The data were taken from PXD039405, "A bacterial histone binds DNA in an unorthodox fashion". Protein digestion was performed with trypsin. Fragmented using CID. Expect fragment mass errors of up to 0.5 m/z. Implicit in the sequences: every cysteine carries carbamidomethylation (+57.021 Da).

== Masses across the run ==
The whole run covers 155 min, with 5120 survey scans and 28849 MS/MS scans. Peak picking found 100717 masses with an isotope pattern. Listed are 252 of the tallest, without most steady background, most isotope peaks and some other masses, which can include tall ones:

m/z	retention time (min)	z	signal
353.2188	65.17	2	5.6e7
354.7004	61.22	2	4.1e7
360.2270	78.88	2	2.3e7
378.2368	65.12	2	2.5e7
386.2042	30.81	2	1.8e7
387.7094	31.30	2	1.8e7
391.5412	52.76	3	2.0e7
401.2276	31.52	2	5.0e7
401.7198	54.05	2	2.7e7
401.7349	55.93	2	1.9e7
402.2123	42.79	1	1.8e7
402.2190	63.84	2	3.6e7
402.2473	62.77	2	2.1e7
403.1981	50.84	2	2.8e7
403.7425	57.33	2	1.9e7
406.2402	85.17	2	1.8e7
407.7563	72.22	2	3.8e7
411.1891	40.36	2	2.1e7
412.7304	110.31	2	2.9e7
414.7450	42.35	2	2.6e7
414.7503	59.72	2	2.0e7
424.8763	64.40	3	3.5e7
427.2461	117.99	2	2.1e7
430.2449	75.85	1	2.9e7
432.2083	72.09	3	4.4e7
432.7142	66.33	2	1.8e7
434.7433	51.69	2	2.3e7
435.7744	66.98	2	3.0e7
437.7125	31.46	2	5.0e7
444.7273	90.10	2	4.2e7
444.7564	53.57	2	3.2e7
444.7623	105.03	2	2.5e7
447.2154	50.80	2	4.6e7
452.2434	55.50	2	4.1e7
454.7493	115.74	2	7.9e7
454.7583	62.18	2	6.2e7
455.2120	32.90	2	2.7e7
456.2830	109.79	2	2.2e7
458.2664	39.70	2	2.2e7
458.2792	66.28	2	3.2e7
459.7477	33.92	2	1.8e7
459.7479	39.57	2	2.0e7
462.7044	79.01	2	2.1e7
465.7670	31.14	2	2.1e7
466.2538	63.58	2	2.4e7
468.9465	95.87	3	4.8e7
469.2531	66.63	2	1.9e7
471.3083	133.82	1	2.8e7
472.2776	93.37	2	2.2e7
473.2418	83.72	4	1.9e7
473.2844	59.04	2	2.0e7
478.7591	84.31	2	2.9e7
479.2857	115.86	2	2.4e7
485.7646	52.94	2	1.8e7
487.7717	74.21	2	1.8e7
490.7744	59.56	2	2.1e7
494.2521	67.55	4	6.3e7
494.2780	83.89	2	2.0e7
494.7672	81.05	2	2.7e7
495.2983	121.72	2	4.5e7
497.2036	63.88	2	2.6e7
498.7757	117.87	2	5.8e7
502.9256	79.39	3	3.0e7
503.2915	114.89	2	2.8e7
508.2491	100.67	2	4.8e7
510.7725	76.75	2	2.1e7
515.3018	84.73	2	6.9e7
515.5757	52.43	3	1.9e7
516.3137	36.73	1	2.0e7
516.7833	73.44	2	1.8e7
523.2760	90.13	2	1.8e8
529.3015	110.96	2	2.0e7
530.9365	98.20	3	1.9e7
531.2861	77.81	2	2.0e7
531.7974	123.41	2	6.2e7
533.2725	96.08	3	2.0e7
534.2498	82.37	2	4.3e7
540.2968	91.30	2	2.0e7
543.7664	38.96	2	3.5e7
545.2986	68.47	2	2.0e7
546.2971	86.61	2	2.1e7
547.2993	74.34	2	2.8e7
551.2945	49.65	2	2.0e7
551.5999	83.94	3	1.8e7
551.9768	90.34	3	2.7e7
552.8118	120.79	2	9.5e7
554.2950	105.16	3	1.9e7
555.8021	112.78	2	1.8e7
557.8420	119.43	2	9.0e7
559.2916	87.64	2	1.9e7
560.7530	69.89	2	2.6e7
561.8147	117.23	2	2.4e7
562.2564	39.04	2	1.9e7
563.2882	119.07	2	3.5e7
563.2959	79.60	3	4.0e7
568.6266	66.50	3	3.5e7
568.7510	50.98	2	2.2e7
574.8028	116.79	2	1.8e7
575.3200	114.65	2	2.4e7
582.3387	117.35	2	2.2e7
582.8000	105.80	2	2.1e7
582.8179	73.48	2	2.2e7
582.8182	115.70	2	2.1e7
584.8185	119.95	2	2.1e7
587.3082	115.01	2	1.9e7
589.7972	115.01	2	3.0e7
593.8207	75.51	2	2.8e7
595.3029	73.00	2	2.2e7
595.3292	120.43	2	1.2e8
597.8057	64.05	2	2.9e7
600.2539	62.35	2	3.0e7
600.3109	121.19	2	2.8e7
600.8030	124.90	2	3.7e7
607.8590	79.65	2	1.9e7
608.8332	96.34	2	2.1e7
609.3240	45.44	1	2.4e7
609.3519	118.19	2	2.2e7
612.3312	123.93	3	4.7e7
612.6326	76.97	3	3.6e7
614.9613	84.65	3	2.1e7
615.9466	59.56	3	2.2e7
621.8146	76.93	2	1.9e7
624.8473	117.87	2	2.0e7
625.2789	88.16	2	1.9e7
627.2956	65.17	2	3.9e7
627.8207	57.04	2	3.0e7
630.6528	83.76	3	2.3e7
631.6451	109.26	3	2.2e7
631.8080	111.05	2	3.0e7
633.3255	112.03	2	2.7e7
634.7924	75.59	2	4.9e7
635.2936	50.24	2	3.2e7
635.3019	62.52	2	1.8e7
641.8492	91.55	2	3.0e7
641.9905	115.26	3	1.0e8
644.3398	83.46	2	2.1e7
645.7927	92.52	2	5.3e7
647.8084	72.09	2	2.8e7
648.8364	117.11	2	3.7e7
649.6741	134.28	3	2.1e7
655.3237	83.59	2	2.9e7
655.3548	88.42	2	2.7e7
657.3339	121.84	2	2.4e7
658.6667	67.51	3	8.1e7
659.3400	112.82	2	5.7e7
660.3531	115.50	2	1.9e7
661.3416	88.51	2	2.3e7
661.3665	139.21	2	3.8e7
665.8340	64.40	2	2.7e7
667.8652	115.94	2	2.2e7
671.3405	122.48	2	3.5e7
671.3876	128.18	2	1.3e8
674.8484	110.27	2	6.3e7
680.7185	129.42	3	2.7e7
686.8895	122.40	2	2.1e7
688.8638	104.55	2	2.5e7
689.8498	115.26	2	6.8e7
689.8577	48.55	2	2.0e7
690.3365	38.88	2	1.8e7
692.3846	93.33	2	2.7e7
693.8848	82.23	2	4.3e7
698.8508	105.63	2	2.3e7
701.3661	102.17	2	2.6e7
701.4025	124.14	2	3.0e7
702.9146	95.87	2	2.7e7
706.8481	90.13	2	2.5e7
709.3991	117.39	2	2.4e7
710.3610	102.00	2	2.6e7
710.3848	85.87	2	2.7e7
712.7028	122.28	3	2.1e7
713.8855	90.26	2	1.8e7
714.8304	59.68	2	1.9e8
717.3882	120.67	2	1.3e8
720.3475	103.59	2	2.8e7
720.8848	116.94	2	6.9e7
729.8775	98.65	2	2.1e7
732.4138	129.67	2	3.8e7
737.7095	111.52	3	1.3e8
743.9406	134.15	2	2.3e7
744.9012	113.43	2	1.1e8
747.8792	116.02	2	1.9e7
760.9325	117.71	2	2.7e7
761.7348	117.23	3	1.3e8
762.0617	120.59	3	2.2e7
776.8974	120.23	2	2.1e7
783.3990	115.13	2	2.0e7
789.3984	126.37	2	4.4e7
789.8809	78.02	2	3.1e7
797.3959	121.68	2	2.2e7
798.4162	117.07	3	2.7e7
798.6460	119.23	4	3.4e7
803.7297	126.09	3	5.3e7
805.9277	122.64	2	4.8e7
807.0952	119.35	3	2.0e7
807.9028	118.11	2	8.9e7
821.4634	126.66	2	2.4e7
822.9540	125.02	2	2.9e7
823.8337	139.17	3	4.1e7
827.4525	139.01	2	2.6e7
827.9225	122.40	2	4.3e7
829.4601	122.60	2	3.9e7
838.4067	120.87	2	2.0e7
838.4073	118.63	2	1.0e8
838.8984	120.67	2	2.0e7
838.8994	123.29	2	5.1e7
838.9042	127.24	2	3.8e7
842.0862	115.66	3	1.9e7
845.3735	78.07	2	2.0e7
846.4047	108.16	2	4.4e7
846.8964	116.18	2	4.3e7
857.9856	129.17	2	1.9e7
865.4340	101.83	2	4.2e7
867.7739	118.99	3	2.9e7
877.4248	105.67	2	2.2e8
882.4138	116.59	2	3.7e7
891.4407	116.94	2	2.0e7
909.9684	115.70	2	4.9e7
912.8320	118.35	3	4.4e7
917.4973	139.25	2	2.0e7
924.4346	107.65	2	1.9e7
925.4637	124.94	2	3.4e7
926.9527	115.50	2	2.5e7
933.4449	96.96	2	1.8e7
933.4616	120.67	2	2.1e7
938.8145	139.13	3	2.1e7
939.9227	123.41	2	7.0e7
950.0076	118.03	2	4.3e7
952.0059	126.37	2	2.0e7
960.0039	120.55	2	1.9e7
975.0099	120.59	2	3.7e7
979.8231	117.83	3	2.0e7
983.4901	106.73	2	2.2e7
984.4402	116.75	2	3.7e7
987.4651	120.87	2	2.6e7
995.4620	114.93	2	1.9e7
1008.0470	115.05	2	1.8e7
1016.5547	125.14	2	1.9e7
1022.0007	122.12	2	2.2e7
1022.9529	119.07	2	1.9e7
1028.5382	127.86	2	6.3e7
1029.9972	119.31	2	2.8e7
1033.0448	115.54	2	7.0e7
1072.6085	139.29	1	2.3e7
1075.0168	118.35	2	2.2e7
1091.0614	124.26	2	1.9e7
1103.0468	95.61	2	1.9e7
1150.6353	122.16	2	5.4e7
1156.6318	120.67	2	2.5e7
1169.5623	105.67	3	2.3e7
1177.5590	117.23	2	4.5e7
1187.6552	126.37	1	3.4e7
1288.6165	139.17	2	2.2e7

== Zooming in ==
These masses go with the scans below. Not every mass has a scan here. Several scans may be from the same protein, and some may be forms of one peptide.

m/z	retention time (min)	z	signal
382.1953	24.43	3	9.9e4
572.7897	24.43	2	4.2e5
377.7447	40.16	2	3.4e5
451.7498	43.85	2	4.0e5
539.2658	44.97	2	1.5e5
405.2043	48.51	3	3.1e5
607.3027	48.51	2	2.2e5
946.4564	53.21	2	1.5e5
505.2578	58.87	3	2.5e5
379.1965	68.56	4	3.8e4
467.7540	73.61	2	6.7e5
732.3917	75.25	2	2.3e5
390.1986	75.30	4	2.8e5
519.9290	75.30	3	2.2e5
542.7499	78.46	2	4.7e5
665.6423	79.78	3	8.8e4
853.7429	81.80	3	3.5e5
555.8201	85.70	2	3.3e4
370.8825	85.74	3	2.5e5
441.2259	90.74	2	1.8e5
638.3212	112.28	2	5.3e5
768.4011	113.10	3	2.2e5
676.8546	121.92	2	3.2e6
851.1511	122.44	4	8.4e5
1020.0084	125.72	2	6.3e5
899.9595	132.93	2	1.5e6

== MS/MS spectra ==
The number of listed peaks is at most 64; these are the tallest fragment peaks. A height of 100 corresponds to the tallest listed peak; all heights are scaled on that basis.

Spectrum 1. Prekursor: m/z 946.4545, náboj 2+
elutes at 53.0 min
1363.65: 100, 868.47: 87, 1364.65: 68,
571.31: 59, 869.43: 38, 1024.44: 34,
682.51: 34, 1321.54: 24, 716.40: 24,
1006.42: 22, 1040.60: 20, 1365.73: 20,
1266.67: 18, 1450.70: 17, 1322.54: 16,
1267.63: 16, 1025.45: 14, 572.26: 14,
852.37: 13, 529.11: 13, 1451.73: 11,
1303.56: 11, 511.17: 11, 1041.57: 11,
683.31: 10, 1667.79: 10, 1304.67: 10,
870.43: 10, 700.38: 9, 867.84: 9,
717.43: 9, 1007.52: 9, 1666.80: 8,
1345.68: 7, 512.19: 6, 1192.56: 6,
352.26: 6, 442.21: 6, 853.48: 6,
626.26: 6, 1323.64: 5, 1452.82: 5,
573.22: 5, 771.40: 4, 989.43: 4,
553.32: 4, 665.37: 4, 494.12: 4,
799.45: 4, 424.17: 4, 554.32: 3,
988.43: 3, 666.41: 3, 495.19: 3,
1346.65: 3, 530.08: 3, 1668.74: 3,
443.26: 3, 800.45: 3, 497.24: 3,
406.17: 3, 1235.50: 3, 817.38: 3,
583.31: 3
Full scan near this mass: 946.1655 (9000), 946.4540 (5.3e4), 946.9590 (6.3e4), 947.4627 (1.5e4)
Assignments: y6 571.31, y7 +E 700.38, y8 +A 771.40, y9 +P 868.47, y11 +TA 1040.60, y13 +PE 1266.67, y14 +P 1363.65, y14^2+ 682.51, y15 +S 1450.70, y17 +SE 1666.80, b4 442.21, b5 +S 529.11, b6 +P 626.26, b8 +PE 852.37, b10 +TA 1024.44, b12 +PA 1192.56, b13 +E 1321.54, y6-H2O 553.32, y14-H2O 1345.68, b4-H2O 424.17, b5-H2O 511.17, b10-H2O 1006.42, b13-H2O 1303.56, b5 isotope 530.08, y6 isotope 572.26, b8 isotope 853.48, y9 isotope 869.43, b10-H2O isotope 1007.52, b10 isotope 1025.45, y11 isotope 1041.57, y13 isotope 1267.63, b13-H2O isotope 1304.67, b13 isotope 1322.54, y14 isotope 1364.65, y15 isotope 1451.73, y17 isotope 1667.79
Peptide candidates:
1. PQSESPPETAPAEPAQAGK - near certain

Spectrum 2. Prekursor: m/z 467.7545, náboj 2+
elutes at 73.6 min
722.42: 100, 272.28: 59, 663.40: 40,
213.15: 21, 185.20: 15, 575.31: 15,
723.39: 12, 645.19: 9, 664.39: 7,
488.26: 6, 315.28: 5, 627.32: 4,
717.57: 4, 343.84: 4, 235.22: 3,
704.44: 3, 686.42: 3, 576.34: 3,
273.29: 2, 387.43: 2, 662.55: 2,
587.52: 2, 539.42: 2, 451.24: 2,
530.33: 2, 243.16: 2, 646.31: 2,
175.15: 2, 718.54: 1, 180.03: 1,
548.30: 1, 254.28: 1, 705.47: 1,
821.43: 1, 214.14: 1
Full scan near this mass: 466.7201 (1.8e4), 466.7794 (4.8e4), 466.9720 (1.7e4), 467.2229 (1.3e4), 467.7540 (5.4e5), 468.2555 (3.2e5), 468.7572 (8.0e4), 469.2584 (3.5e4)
Assignments: y1 +R 175.15, y2 +P 272.28, y3 +D 387.43, y4 +T 488.26, y5 +S 575.31, y6 +F 722.42, b2 +LV 213.15, b6 663.40, y6-H2O 704.44, b5-H2O 530.33, a2 185.20, y5 isotope 576.34, b6 isotope 664.39, y6 isotope 723.39
Peptide candidates:
1. LVFSTDPR - near certain

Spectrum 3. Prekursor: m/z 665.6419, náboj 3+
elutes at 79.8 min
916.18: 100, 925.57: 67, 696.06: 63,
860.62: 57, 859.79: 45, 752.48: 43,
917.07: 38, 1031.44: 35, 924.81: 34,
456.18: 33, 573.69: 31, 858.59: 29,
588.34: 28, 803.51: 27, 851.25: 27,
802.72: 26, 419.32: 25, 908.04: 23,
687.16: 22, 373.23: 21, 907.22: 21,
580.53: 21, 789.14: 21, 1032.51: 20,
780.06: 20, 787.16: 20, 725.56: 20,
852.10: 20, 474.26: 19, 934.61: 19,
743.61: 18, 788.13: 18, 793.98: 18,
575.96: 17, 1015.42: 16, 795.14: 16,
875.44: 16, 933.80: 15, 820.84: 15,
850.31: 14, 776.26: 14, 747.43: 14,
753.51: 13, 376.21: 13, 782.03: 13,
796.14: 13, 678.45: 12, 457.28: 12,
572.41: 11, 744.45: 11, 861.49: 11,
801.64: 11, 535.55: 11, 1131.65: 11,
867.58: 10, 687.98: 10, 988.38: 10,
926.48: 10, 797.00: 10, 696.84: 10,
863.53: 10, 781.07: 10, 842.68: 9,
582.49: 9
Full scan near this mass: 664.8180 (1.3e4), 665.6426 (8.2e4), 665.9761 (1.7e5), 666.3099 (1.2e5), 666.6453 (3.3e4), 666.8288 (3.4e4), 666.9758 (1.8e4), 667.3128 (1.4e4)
Assignments: -
Peptide candidates: no reliable match

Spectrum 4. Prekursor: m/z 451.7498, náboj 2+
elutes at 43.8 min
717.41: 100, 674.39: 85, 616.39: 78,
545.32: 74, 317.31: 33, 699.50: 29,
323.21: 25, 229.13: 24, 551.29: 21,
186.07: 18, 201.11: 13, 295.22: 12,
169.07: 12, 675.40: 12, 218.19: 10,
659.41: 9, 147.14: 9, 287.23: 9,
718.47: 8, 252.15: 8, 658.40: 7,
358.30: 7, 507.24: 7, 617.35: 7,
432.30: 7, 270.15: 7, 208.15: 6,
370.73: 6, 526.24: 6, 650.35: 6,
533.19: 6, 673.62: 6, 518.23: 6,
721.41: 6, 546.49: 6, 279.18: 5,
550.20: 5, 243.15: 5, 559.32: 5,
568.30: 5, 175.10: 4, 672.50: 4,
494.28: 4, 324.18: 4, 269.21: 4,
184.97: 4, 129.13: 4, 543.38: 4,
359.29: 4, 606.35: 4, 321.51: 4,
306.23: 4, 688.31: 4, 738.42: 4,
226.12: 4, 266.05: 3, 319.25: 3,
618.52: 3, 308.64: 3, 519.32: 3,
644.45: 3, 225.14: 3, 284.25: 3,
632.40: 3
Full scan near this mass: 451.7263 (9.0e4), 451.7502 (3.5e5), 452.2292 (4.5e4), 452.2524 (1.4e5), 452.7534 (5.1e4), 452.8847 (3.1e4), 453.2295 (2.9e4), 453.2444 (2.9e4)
Assignments: y1 +K 147.14, y2 +A 218.19, y3 +V 317.31, y4 +D 432.30, y5 +L 545.32, y6 +A 616.39, y7 +T 717.41, b2 +GQ 186.07, b3 +T 287.23, b4 +A 358.30, y1-H2O 129.13, y2-NH3 201.11, y7-H2O 699.50, b2-NH3 169.07, b3-H2O 269.21, b3-NH3 270.15, b6-H2O 568.30, b8-H2O 738.42, y5 isotope 546.49, y6 isotope 617.35, y7 isotope 718.47
Peptide candidates:
1. GQTALDVAK - near certain

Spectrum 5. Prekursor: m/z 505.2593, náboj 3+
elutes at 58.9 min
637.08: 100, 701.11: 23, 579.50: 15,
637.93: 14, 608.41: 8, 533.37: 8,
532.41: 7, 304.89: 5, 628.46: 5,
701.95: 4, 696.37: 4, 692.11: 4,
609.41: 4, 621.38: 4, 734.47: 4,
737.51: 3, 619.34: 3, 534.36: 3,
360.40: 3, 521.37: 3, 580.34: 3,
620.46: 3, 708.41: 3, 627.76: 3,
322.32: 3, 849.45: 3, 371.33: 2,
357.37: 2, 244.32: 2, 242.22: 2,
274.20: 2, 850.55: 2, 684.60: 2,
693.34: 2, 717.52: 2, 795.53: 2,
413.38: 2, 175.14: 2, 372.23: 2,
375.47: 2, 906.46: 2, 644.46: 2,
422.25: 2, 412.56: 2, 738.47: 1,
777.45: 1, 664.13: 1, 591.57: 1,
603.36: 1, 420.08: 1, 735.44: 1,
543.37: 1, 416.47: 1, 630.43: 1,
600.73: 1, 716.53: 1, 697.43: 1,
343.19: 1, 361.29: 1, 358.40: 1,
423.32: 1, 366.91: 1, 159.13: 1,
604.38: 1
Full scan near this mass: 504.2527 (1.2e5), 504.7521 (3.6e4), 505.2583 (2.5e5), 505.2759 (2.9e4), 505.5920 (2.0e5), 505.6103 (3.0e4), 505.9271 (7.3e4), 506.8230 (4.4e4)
Assignments: y4 521.37, y5 +S 608.41, y5^2+ 304.89, y6 +E 737.51, y10^2+ 579.50, y11^2+ +D 637.08, y12^2+ +K 701.11, b2 +IK 242.22, b3 +D 357.37, y5 isotope 609.41, y6 isotope 738.47
Peptide candidates:
1. IKDGESFESAFRK - near certain

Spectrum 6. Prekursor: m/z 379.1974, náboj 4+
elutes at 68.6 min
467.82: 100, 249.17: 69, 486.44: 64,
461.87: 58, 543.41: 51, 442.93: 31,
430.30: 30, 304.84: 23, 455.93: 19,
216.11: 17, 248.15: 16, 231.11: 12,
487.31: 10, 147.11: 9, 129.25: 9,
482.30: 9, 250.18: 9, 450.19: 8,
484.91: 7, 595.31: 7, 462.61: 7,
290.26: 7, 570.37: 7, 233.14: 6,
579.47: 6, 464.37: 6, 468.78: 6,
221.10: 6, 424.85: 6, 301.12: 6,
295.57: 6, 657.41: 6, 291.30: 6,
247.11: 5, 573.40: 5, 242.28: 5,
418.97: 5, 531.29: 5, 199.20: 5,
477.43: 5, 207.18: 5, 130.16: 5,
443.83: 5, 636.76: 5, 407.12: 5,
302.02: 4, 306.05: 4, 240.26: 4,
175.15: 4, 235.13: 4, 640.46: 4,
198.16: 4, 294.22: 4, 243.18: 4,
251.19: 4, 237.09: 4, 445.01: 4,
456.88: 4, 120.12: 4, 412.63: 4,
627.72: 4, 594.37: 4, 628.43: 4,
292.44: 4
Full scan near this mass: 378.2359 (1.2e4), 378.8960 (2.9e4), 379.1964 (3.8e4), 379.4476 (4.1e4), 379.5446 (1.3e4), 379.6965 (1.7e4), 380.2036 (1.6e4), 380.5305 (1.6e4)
Assignments: y1 +K 147.11, y3 +FR 450.19, y5^2+ +SA 304.84, y7^2+ +FE 442.93, y8^2+ +S 486.44, y12^3+ 467.82, b2 +IK 242.28, b5 +DGE 543.41, y1-H2O 129.25, imm(F) 120.12
Peptide candidates:
1. IKDGESFESAFRK - near certain

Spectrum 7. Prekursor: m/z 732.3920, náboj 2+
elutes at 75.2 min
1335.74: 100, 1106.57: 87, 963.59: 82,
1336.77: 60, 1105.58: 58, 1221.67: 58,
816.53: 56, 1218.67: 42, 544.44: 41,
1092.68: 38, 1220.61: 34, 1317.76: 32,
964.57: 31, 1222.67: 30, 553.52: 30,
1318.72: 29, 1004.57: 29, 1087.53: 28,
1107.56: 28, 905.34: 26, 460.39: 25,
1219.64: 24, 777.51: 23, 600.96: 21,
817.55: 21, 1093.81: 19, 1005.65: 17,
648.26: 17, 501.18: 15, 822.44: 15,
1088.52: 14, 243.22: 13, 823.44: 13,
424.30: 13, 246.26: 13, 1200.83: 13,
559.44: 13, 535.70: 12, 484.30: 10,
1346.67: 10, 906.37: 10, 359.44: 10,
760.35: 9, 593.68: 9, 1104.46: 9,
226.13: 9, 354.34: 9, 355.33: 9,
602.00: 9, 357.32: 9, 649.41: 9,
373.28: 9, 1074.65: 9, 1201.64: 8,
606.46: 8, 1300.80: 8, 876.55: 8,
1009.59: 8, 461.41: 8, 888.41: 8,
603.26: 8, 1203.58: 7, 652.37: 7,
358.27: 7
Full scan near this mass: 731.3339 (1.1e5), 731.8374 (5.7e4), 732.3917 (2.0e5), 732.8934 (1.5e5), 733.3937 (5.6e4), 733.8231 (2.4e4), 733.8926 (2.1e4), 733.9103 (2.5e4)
Assignments: y2 +VK 246.26, y3 +I 359.44, y4 +T 460.39, y5 +V 559.44, y8 +EGA 816.53, y9 +F 963.59, y10 +E 1092.68, y11 +E 1221.67, y12 +N 1335.74, b2 +KN 243.22, b4 +EE 501.18, b5 +F 648.26, b6 +E 777.51, b8 +GA 905.34, b9 +V 1004.57, b10 +T 1105.58, b10^2+ 553.52, b11 +I 1218.67, b12 +V 1317.76, y10-H2O 1074.65, y11-H2O 1203.58, b2-NH3 226.13, b3-H2O 354.34, b4-NH3 484.30, b6-NH3 760.35, b8-NH3 888.41, b10-H2O 1087.53, y4 isotope 461.41, b5 isotope 649.41, y8 isotope 817.55, b8 isotope 906.37, y9 isotope 964.57, b9 isotope 1005.65, y10 isotope 1093.81, b11 isotope 1219.64, y11 isotope 1222.67, y12 isotope 1336.77
Peptide candidates:
1. KNEEFEGAVTIVK - near certain

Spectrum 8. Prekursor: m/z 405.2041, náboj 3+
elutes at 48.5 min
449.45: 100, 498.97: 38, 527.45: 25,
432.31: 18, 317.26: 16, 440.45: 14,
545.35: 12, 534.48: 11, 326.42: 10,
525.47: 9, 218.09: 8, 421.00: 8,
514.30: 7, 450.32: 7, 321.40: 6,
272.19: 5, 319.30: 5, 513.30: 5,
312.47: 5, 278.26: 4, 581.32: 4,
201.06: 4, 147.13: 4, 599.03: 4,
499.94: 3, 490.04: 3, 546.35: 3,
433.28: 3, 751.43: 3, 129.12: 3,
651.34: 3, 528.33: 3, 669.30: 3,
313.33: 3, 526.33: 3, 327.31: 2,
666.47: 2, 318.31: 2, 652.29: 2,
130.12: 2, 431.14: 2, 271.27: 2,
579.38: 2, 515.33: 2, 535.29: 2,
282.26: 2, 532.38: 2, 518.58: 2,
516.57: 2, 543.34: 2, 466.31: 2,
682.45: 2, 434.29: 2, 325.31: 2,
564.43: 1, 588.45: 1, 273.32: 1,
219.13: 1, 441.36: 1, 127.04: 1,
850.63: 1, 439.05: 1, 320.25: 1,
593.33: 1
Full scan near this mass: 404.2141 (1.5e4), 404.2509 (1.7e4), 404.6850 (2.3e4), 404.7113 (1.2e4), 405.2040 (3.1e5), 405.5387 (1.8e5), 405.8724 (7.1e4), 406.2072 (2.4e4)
Assignments: y1 +K 147.13, y3 +GD 319.30, y4 +L 432.31, y5 +I 545.35, y6 +H 682.45, y8^2+ +GT 421.00, y9^2+ +G 449.45, y10^2+ +V 498.97, y11^2+ +G 527.45, b2 +CG 218.09, b3 +V 317.26, b7 669.30, b11^2+ 534.48, y1-H2O 129.12, y9-H2O^2+ 440.45, b6-H2O 514.30, b7-H2O 651.34, b7-H2O^2+ 326.42, b11-H2O^2+ 525.47, y4 isotope 433.28, b6-H2O isotope 515.33, y5 isotope 546.35
Peptide candidates:
1. CGVGGTHILGDK - near certain

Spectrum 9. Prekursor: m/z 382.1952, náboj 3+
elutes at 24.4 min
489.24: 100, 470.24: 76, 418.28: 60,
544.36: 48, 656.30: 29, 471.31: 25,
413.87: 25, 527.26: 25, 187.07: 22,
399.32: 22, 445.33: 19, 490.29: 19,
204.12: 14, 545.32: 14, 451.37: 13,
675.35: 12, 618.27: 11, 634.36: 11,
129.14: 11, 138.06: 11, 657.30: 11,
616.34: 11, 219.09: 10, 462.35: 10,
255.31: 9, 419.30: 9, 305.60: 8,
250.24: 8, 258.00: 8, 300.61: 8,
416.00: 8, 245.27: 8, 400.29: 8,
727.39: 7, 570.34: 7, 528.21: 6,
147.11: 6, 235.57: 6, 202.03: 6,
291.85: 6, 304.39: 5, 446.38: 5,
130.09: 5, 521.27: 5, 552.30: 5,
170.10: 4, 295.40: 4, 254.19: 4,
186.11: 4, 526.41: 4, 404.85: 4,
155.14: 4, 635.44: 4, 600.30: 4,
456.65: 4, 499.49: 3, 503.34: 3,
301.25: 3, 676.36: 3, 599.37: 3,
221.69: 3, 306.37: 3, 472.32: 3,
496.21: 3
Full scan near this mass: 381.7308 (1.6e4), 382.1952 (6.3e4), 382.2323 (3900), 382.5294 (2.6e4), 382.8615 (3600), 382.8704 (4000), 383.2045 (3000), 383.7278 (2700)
Assignments: y1 +K 147.11, y2 +G 204.12, y4 +VD 418.28, y5 +A 489.24, y6 +E 618.27, y7 +G 675.35, b5 399.32, b6 +A 470.24, b7 +G 527.26, b8 +E 656.30, b9 +A 727.39, b10^2+ +V 413.87, y2-NH3 187.07, y6-H2O 600.30, b7-H2O^2+ 255.31, b11-H2O^2+ 462.35, a1 or y1-H2O 129.14, y4 isotope 419.30, y5 isotope 490.29, b7 isotope 528.21, b8 isotope 657.30, y7 isotope 676.36
Peptide candidates:
1. RGAGGAGEAVDGK - near certain

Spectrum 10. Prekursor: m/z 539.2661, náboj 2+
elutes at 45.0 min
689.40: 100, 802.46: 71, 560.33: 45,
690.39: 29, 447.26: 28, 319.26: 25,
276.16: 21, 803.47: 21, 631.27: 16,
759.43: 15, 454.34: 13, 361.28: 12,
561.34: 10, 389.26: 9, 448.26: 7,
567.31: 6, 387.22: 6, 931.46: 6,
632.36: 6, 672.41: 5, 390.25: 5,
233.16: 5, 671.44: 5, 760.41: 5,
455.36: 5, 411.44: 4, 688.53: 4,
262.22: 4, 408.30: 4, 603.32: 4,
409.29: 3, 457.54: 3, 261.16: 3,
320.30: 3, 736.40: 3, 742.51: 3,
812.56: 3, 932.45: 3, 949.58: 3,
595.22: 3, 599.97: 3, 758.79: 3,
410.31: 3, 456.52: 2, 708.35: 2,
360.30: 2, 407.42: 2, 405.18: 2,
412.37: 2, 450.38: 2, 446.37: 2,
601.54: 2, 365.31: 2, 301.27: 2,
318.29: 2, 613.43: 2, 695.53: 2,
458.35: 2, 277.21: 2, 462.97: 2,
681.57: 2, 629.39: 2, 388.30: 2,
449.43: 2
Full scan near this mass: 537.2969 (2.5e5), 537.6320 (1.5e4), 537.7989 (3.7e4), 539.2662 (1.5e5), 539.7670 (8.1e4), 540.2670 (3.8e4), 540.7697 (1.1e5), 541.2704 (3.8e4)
Assignments: y2 +DK 262.22, y3 +G 319.26, y4 +Q 447.26, y5 +I 560.33, y6 +E 689.40, y7 +I 802.46, y8 +M(+15.99) 949.58, b3 +AGM(+15.99) 276.16, b4 +I 389.26, b6 +EI 631.27, b7 +Q 759.43, y3-H2O 301.27, y6-H2O 671.44, y6-NH3 672.41, b6-H2O 613.43, a4 361.28, a6 603.32, y4 isotope 448.26, y5 isotope 561.34, b6 isotope 632.36, y6 isotope 690.39, b7 isotope 760.41, y7 isotope 803.47
Peptide candidates:
1. AGM(+15.99)IEIQGDK - near certain

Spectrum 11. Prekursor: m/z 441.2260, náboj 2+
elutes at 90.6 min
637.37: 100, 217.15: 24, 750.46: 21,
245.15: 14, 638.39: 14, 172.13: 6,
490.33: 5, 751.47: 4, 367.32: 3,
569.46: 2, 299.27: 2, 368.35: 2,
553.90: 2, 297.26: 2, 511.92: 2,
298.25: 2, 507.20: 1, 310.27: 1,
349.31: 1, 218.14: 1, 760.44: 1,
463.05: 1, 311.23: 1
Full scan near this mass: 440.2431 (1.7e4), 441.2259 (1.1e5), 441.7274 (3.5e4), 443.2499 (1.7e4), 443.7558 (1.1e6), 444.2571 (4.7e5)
Assignments: y4 490.33, y5 +F 637.37, y6 +L 750.46, b2 +ML 245.15, a2 217.15, y5 isotope 638.39, y6 isotope 751.47
Peptide candidates:
1. MLFDVEK - near certain

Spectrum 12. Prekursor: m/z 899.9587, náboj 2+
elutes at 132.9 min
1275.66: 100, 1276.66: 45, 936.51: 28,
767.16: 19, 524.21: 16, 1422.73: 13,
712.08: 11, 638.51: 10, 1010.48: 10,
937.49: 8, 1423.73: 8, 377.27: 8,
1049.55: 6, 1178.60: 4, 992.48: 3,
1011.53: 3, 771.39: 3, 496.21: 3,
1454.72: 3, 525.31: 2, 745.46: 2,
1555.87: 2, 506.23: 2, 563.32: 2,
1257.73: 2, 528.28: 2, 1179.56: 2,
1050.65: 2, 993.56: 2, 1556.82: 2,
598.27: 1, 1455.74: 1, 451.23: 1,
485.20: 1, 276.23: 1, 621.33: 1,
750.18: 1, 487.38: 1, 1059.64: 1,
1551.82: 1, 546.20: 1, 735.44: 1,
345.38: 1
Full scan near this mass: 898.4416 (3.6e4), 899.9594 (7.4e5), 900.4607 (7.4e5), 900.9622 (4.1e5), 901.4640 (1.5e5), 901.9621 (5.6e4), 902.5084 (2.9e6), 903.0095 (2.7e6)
Assignments: y5 563.32, y8 +FPE 936.51, y9 +I 1049.55, y10 +E 1178.60, y11 +P 1275.66, y11^2+ 638.51, y12 +F 1422.73, y12^2+ 712.08, b3 +TFQ 377.27, b4 +F 524.21, b5 +P 621.33, b8 +EIF 1010.48, b12 1454.72, b13 +T 1555.87, y7-H2O 771.39, y11-H2O 1257.73, y13-H2O^2+ 767.16, b4-H2O 506.23, b8-H2O 992.48, a4 496.21, y8 isotope 937.49, b8 isotope 1011.53, y9 isotope 1050.65, y10 isotope 1179.56, y11 isotope 1276.66, y12 isotope 1423.73, b12 isotope 1455.74, b13 isotope 1556.82
Peptide candidates:
1. TFQFPEIFPEAFTPK - near certain

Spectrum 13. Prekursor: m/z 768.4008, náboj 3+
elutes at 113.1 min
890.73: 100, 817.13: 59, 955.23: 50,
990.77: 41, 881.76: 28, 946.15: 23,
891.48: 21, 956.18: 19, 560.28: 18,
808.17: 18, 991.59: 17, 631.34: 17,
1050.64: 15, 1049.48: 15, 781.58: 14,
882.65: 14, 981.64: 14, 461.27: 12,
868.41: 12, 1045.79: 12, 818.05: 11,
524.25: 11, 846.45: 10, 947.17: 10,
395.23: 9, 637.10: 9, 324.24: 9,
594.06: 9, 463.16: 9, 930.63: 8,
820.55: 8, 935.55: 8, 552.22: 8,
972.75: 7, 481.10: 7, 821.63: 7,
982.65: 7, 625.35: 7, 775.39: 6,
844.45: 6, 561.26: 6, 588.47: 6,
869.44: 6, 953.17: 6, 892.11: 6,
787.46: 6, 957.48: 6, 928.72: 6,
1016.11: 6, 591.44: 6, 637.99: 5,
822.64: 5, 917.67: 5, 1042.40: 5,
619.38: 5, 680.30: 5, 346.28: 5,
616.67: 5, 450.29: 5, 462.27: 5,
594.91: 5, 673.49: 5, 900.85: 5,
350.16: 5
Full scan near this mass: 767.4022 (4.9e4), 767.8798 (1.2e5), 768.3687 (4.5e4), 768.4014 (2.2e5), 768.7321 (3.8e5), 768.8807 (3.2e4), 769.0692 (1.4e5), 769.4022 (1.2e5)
Assignments: y8 868.41, y11^2+ +TVI 591.44, y14^2+ +NEH 781.58, y15^2+ +A 817.13, y16^2+ +F 890.73, y16^3+ 594.06, y17^2+ +E 955.23, y17^3+ 637.10, y18^2+ +A 990.77, b3 +(-17.03)-QVI 324.24, b4 +A 395.23, b5 +E 524.25, b19^2+ 1050.64, y17-H2O^2+ 946.15, y9 or y18-H2O^2+ 981.64, y8 isotope 869.44
Peptide candidates:
1. (-17.03)-QVIAEFANEHTVIHTANLQGK - very likely

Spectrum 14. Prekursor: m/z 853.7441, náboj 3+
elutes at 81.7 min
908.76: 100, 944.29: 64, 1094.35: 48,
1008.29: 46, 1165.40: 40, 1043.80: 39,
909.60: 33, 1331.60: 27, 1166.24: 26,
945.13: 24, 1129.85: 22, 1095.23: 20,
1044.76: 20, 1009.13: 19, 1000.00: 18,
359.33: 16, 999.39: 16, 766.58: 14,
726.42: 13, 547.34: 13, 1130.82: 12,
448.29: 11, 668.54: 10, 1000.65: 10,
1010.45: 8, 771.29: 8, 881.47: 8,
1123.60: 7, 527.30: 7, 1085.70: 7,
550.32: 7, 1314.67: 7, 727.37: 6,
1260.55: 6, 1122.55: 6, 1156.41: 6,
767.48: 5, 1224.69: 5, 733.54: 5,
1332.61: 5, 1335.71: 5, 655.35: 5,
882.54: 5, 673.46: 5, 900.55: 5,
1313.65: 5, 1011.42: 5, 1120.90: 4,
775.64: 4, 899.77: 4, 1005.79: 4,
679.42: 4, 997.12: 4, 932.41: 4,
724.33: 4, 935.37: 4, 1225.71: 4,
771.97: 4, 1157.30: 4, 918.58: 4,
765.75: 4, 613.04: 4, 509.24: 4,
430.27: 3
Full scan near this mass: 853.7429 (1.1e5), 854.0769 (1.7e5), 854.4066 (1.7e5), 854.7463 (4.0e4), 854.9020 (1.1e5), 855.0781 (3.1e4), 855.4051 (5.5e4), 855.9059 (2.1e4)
Assignments: y5 550.32, y6 +E 679.42, y8 +DS 881.47, y9 +E 1010.45, y10 +I 1123.60, y12 +PD 1335.71, y12^2+ 668.54, y16^2+ 908.76, y17^2+ +A 944.29, y18^2+ +Q 1008.29, y19^2+ +A 1043.80, y20^2+ +T 1094.35, y21^2+ +A 1129.85, y22^2+ +A 1165.40, b7 673.46, b12 1224.69, b12^2+ 613.04, b15^2+ +PDI 775.64, b6-H2O 527.30, b7-H2O 655.35, b8-H2O 726.42, b15-H2O^2+ or y7 766.58, y18-H2O^2+ or y18-NH3^2+ 999.39, y8 isotope 882.54, y9 isotope 1011.42, b12 isotope 1225.71
Peptide candidates:
1. TEAATAQAPVRQPDIEDSEGFNGR - near certain

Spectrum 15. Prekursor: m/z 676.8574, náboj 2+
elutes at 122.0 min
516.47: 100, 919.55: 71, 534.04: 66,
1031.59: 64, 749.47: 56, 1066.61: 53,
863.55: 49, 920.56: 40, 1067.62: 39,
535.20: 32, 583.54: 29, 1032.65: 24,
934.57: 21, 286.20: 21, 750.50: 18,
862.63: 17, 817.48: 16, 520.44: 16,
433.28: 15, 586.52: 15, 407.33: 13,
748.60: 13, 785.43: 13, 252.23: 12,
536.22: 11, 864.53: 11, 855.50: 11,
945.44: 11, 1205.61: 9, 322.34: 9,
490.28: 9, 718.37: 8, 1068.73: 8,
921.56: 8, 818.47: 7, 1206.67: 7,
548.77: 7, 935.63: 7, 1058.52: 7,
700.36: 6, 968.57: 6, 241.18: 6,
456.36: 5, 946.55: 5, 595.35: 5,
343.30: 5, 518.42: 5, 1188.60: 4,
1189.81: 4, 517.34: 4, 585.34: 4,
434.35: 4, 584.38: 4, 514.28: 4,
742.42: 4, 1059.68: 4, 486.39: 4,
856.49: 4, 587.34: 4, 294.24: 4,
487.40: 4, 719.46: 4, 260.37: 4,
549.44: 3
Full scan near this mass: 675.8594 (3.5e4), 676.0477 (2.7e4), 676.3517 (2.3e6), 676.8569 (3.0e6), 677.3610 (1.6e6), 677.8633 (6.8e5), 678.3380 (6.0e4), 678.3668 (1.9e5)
Assignments: y2 +IK 260.37, y4 +FL 520.44, y6 +ID 748.60, y7 +D 863.55, y8 +A 934.57, y9 +P 1031.59, y9^2+ 516.47, y11^2+ +GT 595.35, b3 +YGT 322.34, b5 +PA 490.28, b7 +DI 718.37, b11 1206.67, y11-H2O^2+ 586.52, b7-H2O 700.36, b11-H2O 1188.60, a3 294.24, b7 isotope 719.46, y7 isotope 864.53, y8 isotope 935.63, y9 isotope 1032.65
Peptide candidates:
1. YGTPADIDFLIK - very likely

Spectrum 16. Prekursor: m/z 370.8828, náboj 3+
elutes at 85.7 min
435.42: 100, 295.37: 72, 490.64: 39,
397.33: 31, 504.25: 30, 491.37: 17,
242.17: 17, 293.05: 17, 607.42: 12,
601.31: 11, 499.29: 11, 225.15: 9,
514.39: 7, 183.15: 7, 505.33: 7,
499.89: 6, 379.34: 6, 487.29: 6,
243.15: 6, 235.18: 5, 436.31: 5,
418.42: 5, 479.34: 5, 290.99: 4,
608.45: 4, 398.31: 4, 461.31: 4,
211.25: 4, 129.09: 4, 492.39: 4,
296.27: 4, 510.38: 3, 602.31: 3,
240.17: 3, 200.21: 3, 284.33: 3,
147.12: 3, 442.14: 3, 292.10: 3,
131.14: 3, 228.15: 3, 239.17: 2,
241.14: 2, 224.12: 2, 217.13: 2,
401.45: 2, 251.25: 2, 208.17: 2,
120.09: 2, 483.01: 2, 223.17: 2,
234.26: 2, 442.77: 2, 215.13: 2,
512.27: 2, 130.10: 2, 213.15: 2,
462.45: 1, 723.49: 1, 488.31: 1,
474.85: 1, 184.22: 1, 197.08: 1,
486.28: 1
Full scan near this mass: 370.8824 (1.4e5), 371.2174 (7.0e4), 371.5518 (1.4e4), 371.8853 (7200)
Assignments: y1 +K 147.12, y3 +LH 397.33, y4 +I 510.38, y5 +P 607.42, y7^2+ +FD 435.42, y8^2+ +Q 499.29, b2 +LQ 242.17, b4 +FD 504.25, b5 +P 601.31, y1-H2O 129.09, b2-H2O 224.12, b2-NH3 225.15, imm(F) 120.09, y3 isotope 398.31, b4 isotope 505.33, b5 isotope 602.31, y5 isotope 608.45
Peptide candidates:
1. LQFDPILHK - near certain

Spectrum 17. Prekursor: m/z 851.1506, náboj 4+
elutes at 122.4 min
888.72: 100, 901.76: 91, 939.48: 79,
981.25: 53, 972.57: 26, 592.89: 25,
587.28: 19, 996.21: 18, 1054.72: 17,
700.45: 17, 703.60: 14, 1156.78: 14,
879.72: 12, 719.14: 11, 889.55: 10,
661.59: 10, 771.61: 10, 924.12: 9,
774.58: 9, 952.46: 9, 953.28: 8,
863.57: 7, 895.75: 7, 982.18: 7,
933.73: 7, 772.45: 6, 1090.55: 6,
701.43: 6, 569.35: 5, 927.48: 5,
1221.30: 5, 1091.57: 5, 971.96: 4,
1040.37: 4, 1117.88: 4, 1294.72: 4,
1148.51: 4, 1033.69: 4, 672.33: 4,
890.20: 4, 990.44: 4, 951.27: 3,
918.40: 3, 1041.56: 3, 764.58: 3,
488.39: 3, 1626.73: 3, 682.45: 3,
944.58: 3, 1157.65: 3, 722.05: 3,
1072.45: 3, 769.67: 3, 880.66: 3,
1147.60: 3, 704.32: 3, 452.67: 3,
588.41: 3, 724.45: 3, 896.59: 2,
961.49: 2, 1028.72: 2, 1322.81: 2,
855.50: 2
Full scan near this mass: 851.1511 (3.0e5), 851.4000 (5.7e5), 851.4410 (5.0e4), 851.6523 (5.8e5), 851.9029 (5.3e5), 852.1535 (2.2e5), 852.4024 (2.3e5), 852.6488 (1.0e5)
Assignments: -
Peptide candidates: unassigned

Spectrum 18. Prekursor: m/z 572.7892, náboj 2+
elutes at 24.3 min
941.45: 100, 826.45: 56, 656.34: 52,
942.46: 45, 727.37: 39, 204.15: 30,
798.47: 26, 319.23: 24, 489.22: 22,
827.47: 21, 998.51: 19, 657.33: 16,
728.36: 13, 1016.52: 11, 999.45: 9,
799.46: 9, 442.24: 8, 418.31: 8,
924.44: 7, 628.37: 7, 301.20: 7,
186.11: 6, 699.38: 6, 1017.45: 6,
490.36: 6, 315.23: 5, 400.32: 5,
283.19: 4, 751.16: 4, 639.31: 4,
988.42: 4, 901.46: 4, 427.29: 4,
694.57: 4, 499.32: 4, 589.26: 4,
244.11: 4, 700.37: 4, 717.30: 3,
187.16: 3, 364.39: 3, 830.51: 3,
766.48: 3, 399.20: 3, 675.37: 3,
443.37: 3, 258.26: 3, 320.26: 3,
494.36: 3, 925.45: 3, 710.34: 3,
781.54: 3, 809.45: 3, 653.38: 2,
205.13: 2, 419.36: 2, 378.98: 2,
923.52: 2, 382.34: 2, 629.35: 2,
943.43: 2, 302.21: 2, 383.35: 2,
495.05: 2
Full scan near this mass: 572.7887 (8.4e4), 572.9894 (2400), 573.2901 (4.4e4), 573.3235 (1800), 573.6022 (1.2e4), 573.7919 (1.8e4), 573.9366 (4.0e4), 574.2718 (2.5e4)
The same neutral mass as scan 9, at another charge and at about the same time. The peaks in common include scan 9's b5, b8, b9, y2, y4, y5 and y7.
Assignments: y2 +GK 204.15, y3 +D 319.23, y4 +V 418.31, y5 +A 489.22, y7 +GE 675.37, y12 988.42, b5 399.20, b8 +AGE 656.34, b9 +A 727.37, b10 +V 826.45, b11 +D 941.45, b12 +G 998.51, y4-H2O 400.32, b5-NH3 382.34, b8-NH3 639.31, b9-NH3 710.34, b10-NH3 809.45, b11-H2O 923.52, b11-NH3 924.44, a6 442.24, a7 499.32, a8 628.37, a9 699.38, a10 798.47, y4 isotope 419.36, y5 isotope 490.36, b10 isotope 827.47, b11-NH3 isotope 925.45, b11 isotope 942.46, b12 isotope 999.45
Peptide candidates:
1. RGAGGAGEAVDGK - near certain

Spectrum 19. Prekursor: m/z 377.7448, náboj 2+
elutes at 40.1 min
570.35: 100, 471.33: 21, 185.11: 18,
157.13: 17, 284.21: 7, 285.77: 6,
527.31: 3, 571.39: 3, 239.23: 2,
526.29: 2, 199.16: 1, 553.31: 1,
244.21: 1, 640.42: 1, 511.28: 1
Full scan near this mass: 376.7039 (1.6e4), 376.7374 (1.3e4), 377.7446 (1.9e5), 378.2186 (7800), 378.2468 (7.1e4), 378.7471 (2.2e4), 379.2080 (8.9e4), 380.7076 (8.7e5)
Assignments: y2 +PK 244.21, y4 +VQ 471.33, y5 +V 570.35, y5^2+ 285.77, b2 +AI 185.11, b3 +V 284.21, b5 +VQ 511.28, a2 157.13, y5 isotope 571.39
Peptide candidates:
1. AIVVQPK - very likely
2. ALVVQPK - long shot
The sequence fits with Ile and with Leu.

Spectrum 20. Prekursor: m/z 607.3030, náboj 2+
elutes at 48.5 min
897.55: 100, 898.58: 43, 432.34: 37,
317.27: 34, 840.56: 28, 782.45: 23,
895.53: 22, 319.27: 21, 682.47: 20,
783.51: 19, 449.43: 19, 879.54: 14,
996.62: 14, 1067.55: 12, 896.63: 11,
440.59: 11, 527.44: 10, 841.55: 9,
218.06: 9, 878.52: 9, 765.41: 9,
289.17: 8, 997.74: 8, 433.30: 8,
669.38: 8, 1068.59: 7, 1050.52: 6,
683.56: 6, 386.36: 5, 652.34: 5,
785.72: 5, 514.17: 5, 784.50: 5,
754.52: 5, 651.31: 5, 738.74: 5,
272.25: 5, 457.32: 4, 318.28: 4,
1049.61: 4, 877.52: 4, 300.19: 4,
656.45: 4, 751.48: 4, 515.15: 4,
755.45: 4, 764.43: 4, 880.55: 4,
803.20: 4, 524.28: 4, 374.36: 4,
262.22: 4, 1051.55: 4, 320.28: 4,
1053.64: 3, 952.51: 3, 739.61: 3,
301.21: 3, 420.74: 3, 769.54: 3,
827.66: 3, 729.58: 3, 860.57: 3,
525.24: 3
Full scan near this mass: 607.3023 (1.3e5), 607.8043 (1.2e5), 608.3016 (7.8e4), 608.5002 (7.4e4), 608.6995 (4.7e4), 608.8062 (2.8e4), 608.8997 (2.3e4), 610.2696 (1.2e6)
Same neutral mass as scan 8, at another charge and at about the same time. The peaks in common include that scan's b2, b3, b7, y3, y4, y6 and y9^2+.
Assignments: y2 +DK 262.22, y3 +G 319.27, y4 +L 432.34, y6 +HI 682.47, y7 +T 783.51, y8 +G 840.56, y9 +G 897.55, y9^2+ 449.43, y10 +V 996.62, y11 +G 1053.64, b2 +CG 218.06, b3 +V 317.27, b4 +G 374.36, b7 +GTH 669.38, b8 +I 782.45, b9 +L 895.53, b10 +G 952.51, b11 +D 1067.55, y9-H2O 879.54, b7-H2O 651.31, b8-H2O 764.43, b9-H2O 877.52, b11-H2O 1049.61, a3 289.17, y5-H2O or y11^2+ 527.44, y7-H2O or b8-NH3 765.41, y4 isotope 433.30, y6 isotope 683.56, y7 isotope 784.50, y8 isotope 841.55, b9 isotope 896.63, y9 isotope 898.58, y10 isotope 997.74, b11 isotope 1068.59
Peptide candidates:
1. CGVGGTHILGDK - near certain

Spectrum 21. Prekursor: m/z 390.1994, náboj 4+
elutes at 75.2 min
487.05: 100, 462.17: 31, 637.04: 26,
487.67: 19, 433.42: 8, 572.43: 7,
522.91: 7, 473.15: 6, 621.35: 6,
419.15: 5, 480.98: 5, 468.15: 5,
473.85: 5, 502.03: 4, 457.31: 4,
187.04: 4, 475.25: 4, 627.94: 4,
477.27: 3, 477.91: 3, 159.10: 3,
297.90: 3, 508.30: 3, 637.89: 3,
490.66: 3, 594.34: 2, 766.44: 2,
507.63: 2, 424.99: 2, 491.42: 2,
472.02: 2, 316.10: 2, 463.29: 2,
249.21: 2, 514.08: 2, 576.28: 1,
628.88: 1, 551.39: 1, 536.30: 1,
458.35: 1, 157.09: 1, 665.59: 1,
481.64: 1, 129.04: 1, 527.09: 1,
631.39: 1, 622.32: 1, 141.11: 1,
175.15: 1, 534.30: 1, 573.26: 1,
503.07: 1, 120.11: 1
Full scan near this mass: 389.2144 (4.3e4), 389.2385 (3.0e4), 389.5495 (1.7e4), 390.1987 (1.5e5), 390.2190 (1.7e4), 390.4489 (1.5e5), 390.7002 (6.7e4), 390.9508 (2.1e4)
Assignments: y3 +YFK 457.31, y4 +H 594.34, y7^2+ +HDV 473.15, y8^2+ +V 522.91, y9^2+ +V 572.43, y10^2+ +E 637.04, y12^3+ +GE 487.05, b8^2+ 433.42, y11-H2O^3+ 462.17, y3 isotope 458.35
Peptide candidates:
1. VGEEVVHDVHYFK - near certain

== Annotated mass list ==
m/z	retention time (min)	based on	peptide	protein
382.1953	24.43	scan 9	RGAGGAGEAVDGK	Uncharacterized protein (Q6MQE7)
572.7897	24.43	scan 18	RGAGGAGEAVDGK	Uncharacterized protein (Q6MQE7)
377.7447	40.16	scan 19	AIVVQPK	DUF3108 domain-containing protein (Q6MMX2)
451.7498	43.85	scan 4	GQTALDVAK	Uncharacterized protein (Q6MHS9)
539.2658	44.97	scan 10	AGM(+15.99)IEIQGDK	yciH
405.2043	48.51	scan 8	CGVGGTHILGDK	yciH
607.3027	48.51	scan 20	CGVGGTHILGDK	yciH
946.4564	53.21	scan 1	PQSESPPETAPAEPAQAGK	DUF3108 domain-containing protein (Q6MMX2)
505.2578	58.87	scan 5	IKDGESFESAFRK	rpsU
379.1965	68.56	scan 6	IKDGESFESAFRK	rpsU
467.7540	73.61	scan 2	LVFSTDPR	yciH
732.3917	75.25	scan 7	KNEEFEGAVTIVK	DUF3108 domain-containing protein (Q6MMX2)
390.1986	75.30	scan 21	VGEEVVHDVHYFK	DUF3108 domain-containing protein (Q6MMX2)
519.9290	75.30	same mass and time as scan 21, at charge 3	VGEEVVHDVHYFK	DUF3108 domain-containing protein (Q6MMX2)
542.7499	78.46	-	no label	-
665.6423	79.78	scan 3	no label	-
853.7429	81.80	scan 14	TEAATAQAPVRQPDIEDSEGFNGR	DUF3108 domain-containing protein (Q6MMX2)
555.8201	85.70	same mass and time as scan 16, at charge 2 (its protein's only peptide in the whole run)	LQFDPILHK	Flavodoxin-like fold domain-containing protein (Q6MH45) (rests on one peptide)
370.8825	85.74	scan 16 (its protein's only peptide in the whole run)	LQFDPILHK	Flavodoxin-like fold domain-containing protein (Q6MH45) (rests on one peptide)
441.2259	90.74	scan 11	MLFDVEK	DUF3108 domain-containing protein (Q6MMX2)
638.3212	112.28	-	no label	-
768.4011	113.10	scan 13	(-17.03)-QVIAEFANEHTVIHTANLQGK	cdd
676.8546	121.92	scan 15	YGTPADIDFLIK	Uncharacterized protein (Q6MHS9)
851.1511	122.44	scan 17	no label	-
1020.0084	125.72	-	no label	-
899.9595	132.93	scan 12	TFQFPEIFPEAFTPK	cdd

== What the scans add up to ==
- Scans 1, 7, 11, 14, 19 and 21: 6 peptides of DUF3108 domain-containing protein (Bd1501, Q6MMX2). These scans cover residues 29-60, 119-142, 151-163, 236-242 and 324-330 of its 378 residues.
- Scans 2, 8, 10 and 20: 3 peptides of Putative translation initiation factor SUI1 (yciH, Q6MR67). These scans cover residues 6-13 and 81-102 of its 120 residues.
- Scans 4 and 15: 2 peptides of Uncharacterized protein (Bd3460, Q6MHS9). These scans cover residues 174-185 and 197-205 of its 220 residues.
- Scans 12 and 13: 2 peptides of Cytidine deaminase (cdd, Q6MKE7). These scans cover residues 94-114 and 117-131 of its 134 residues.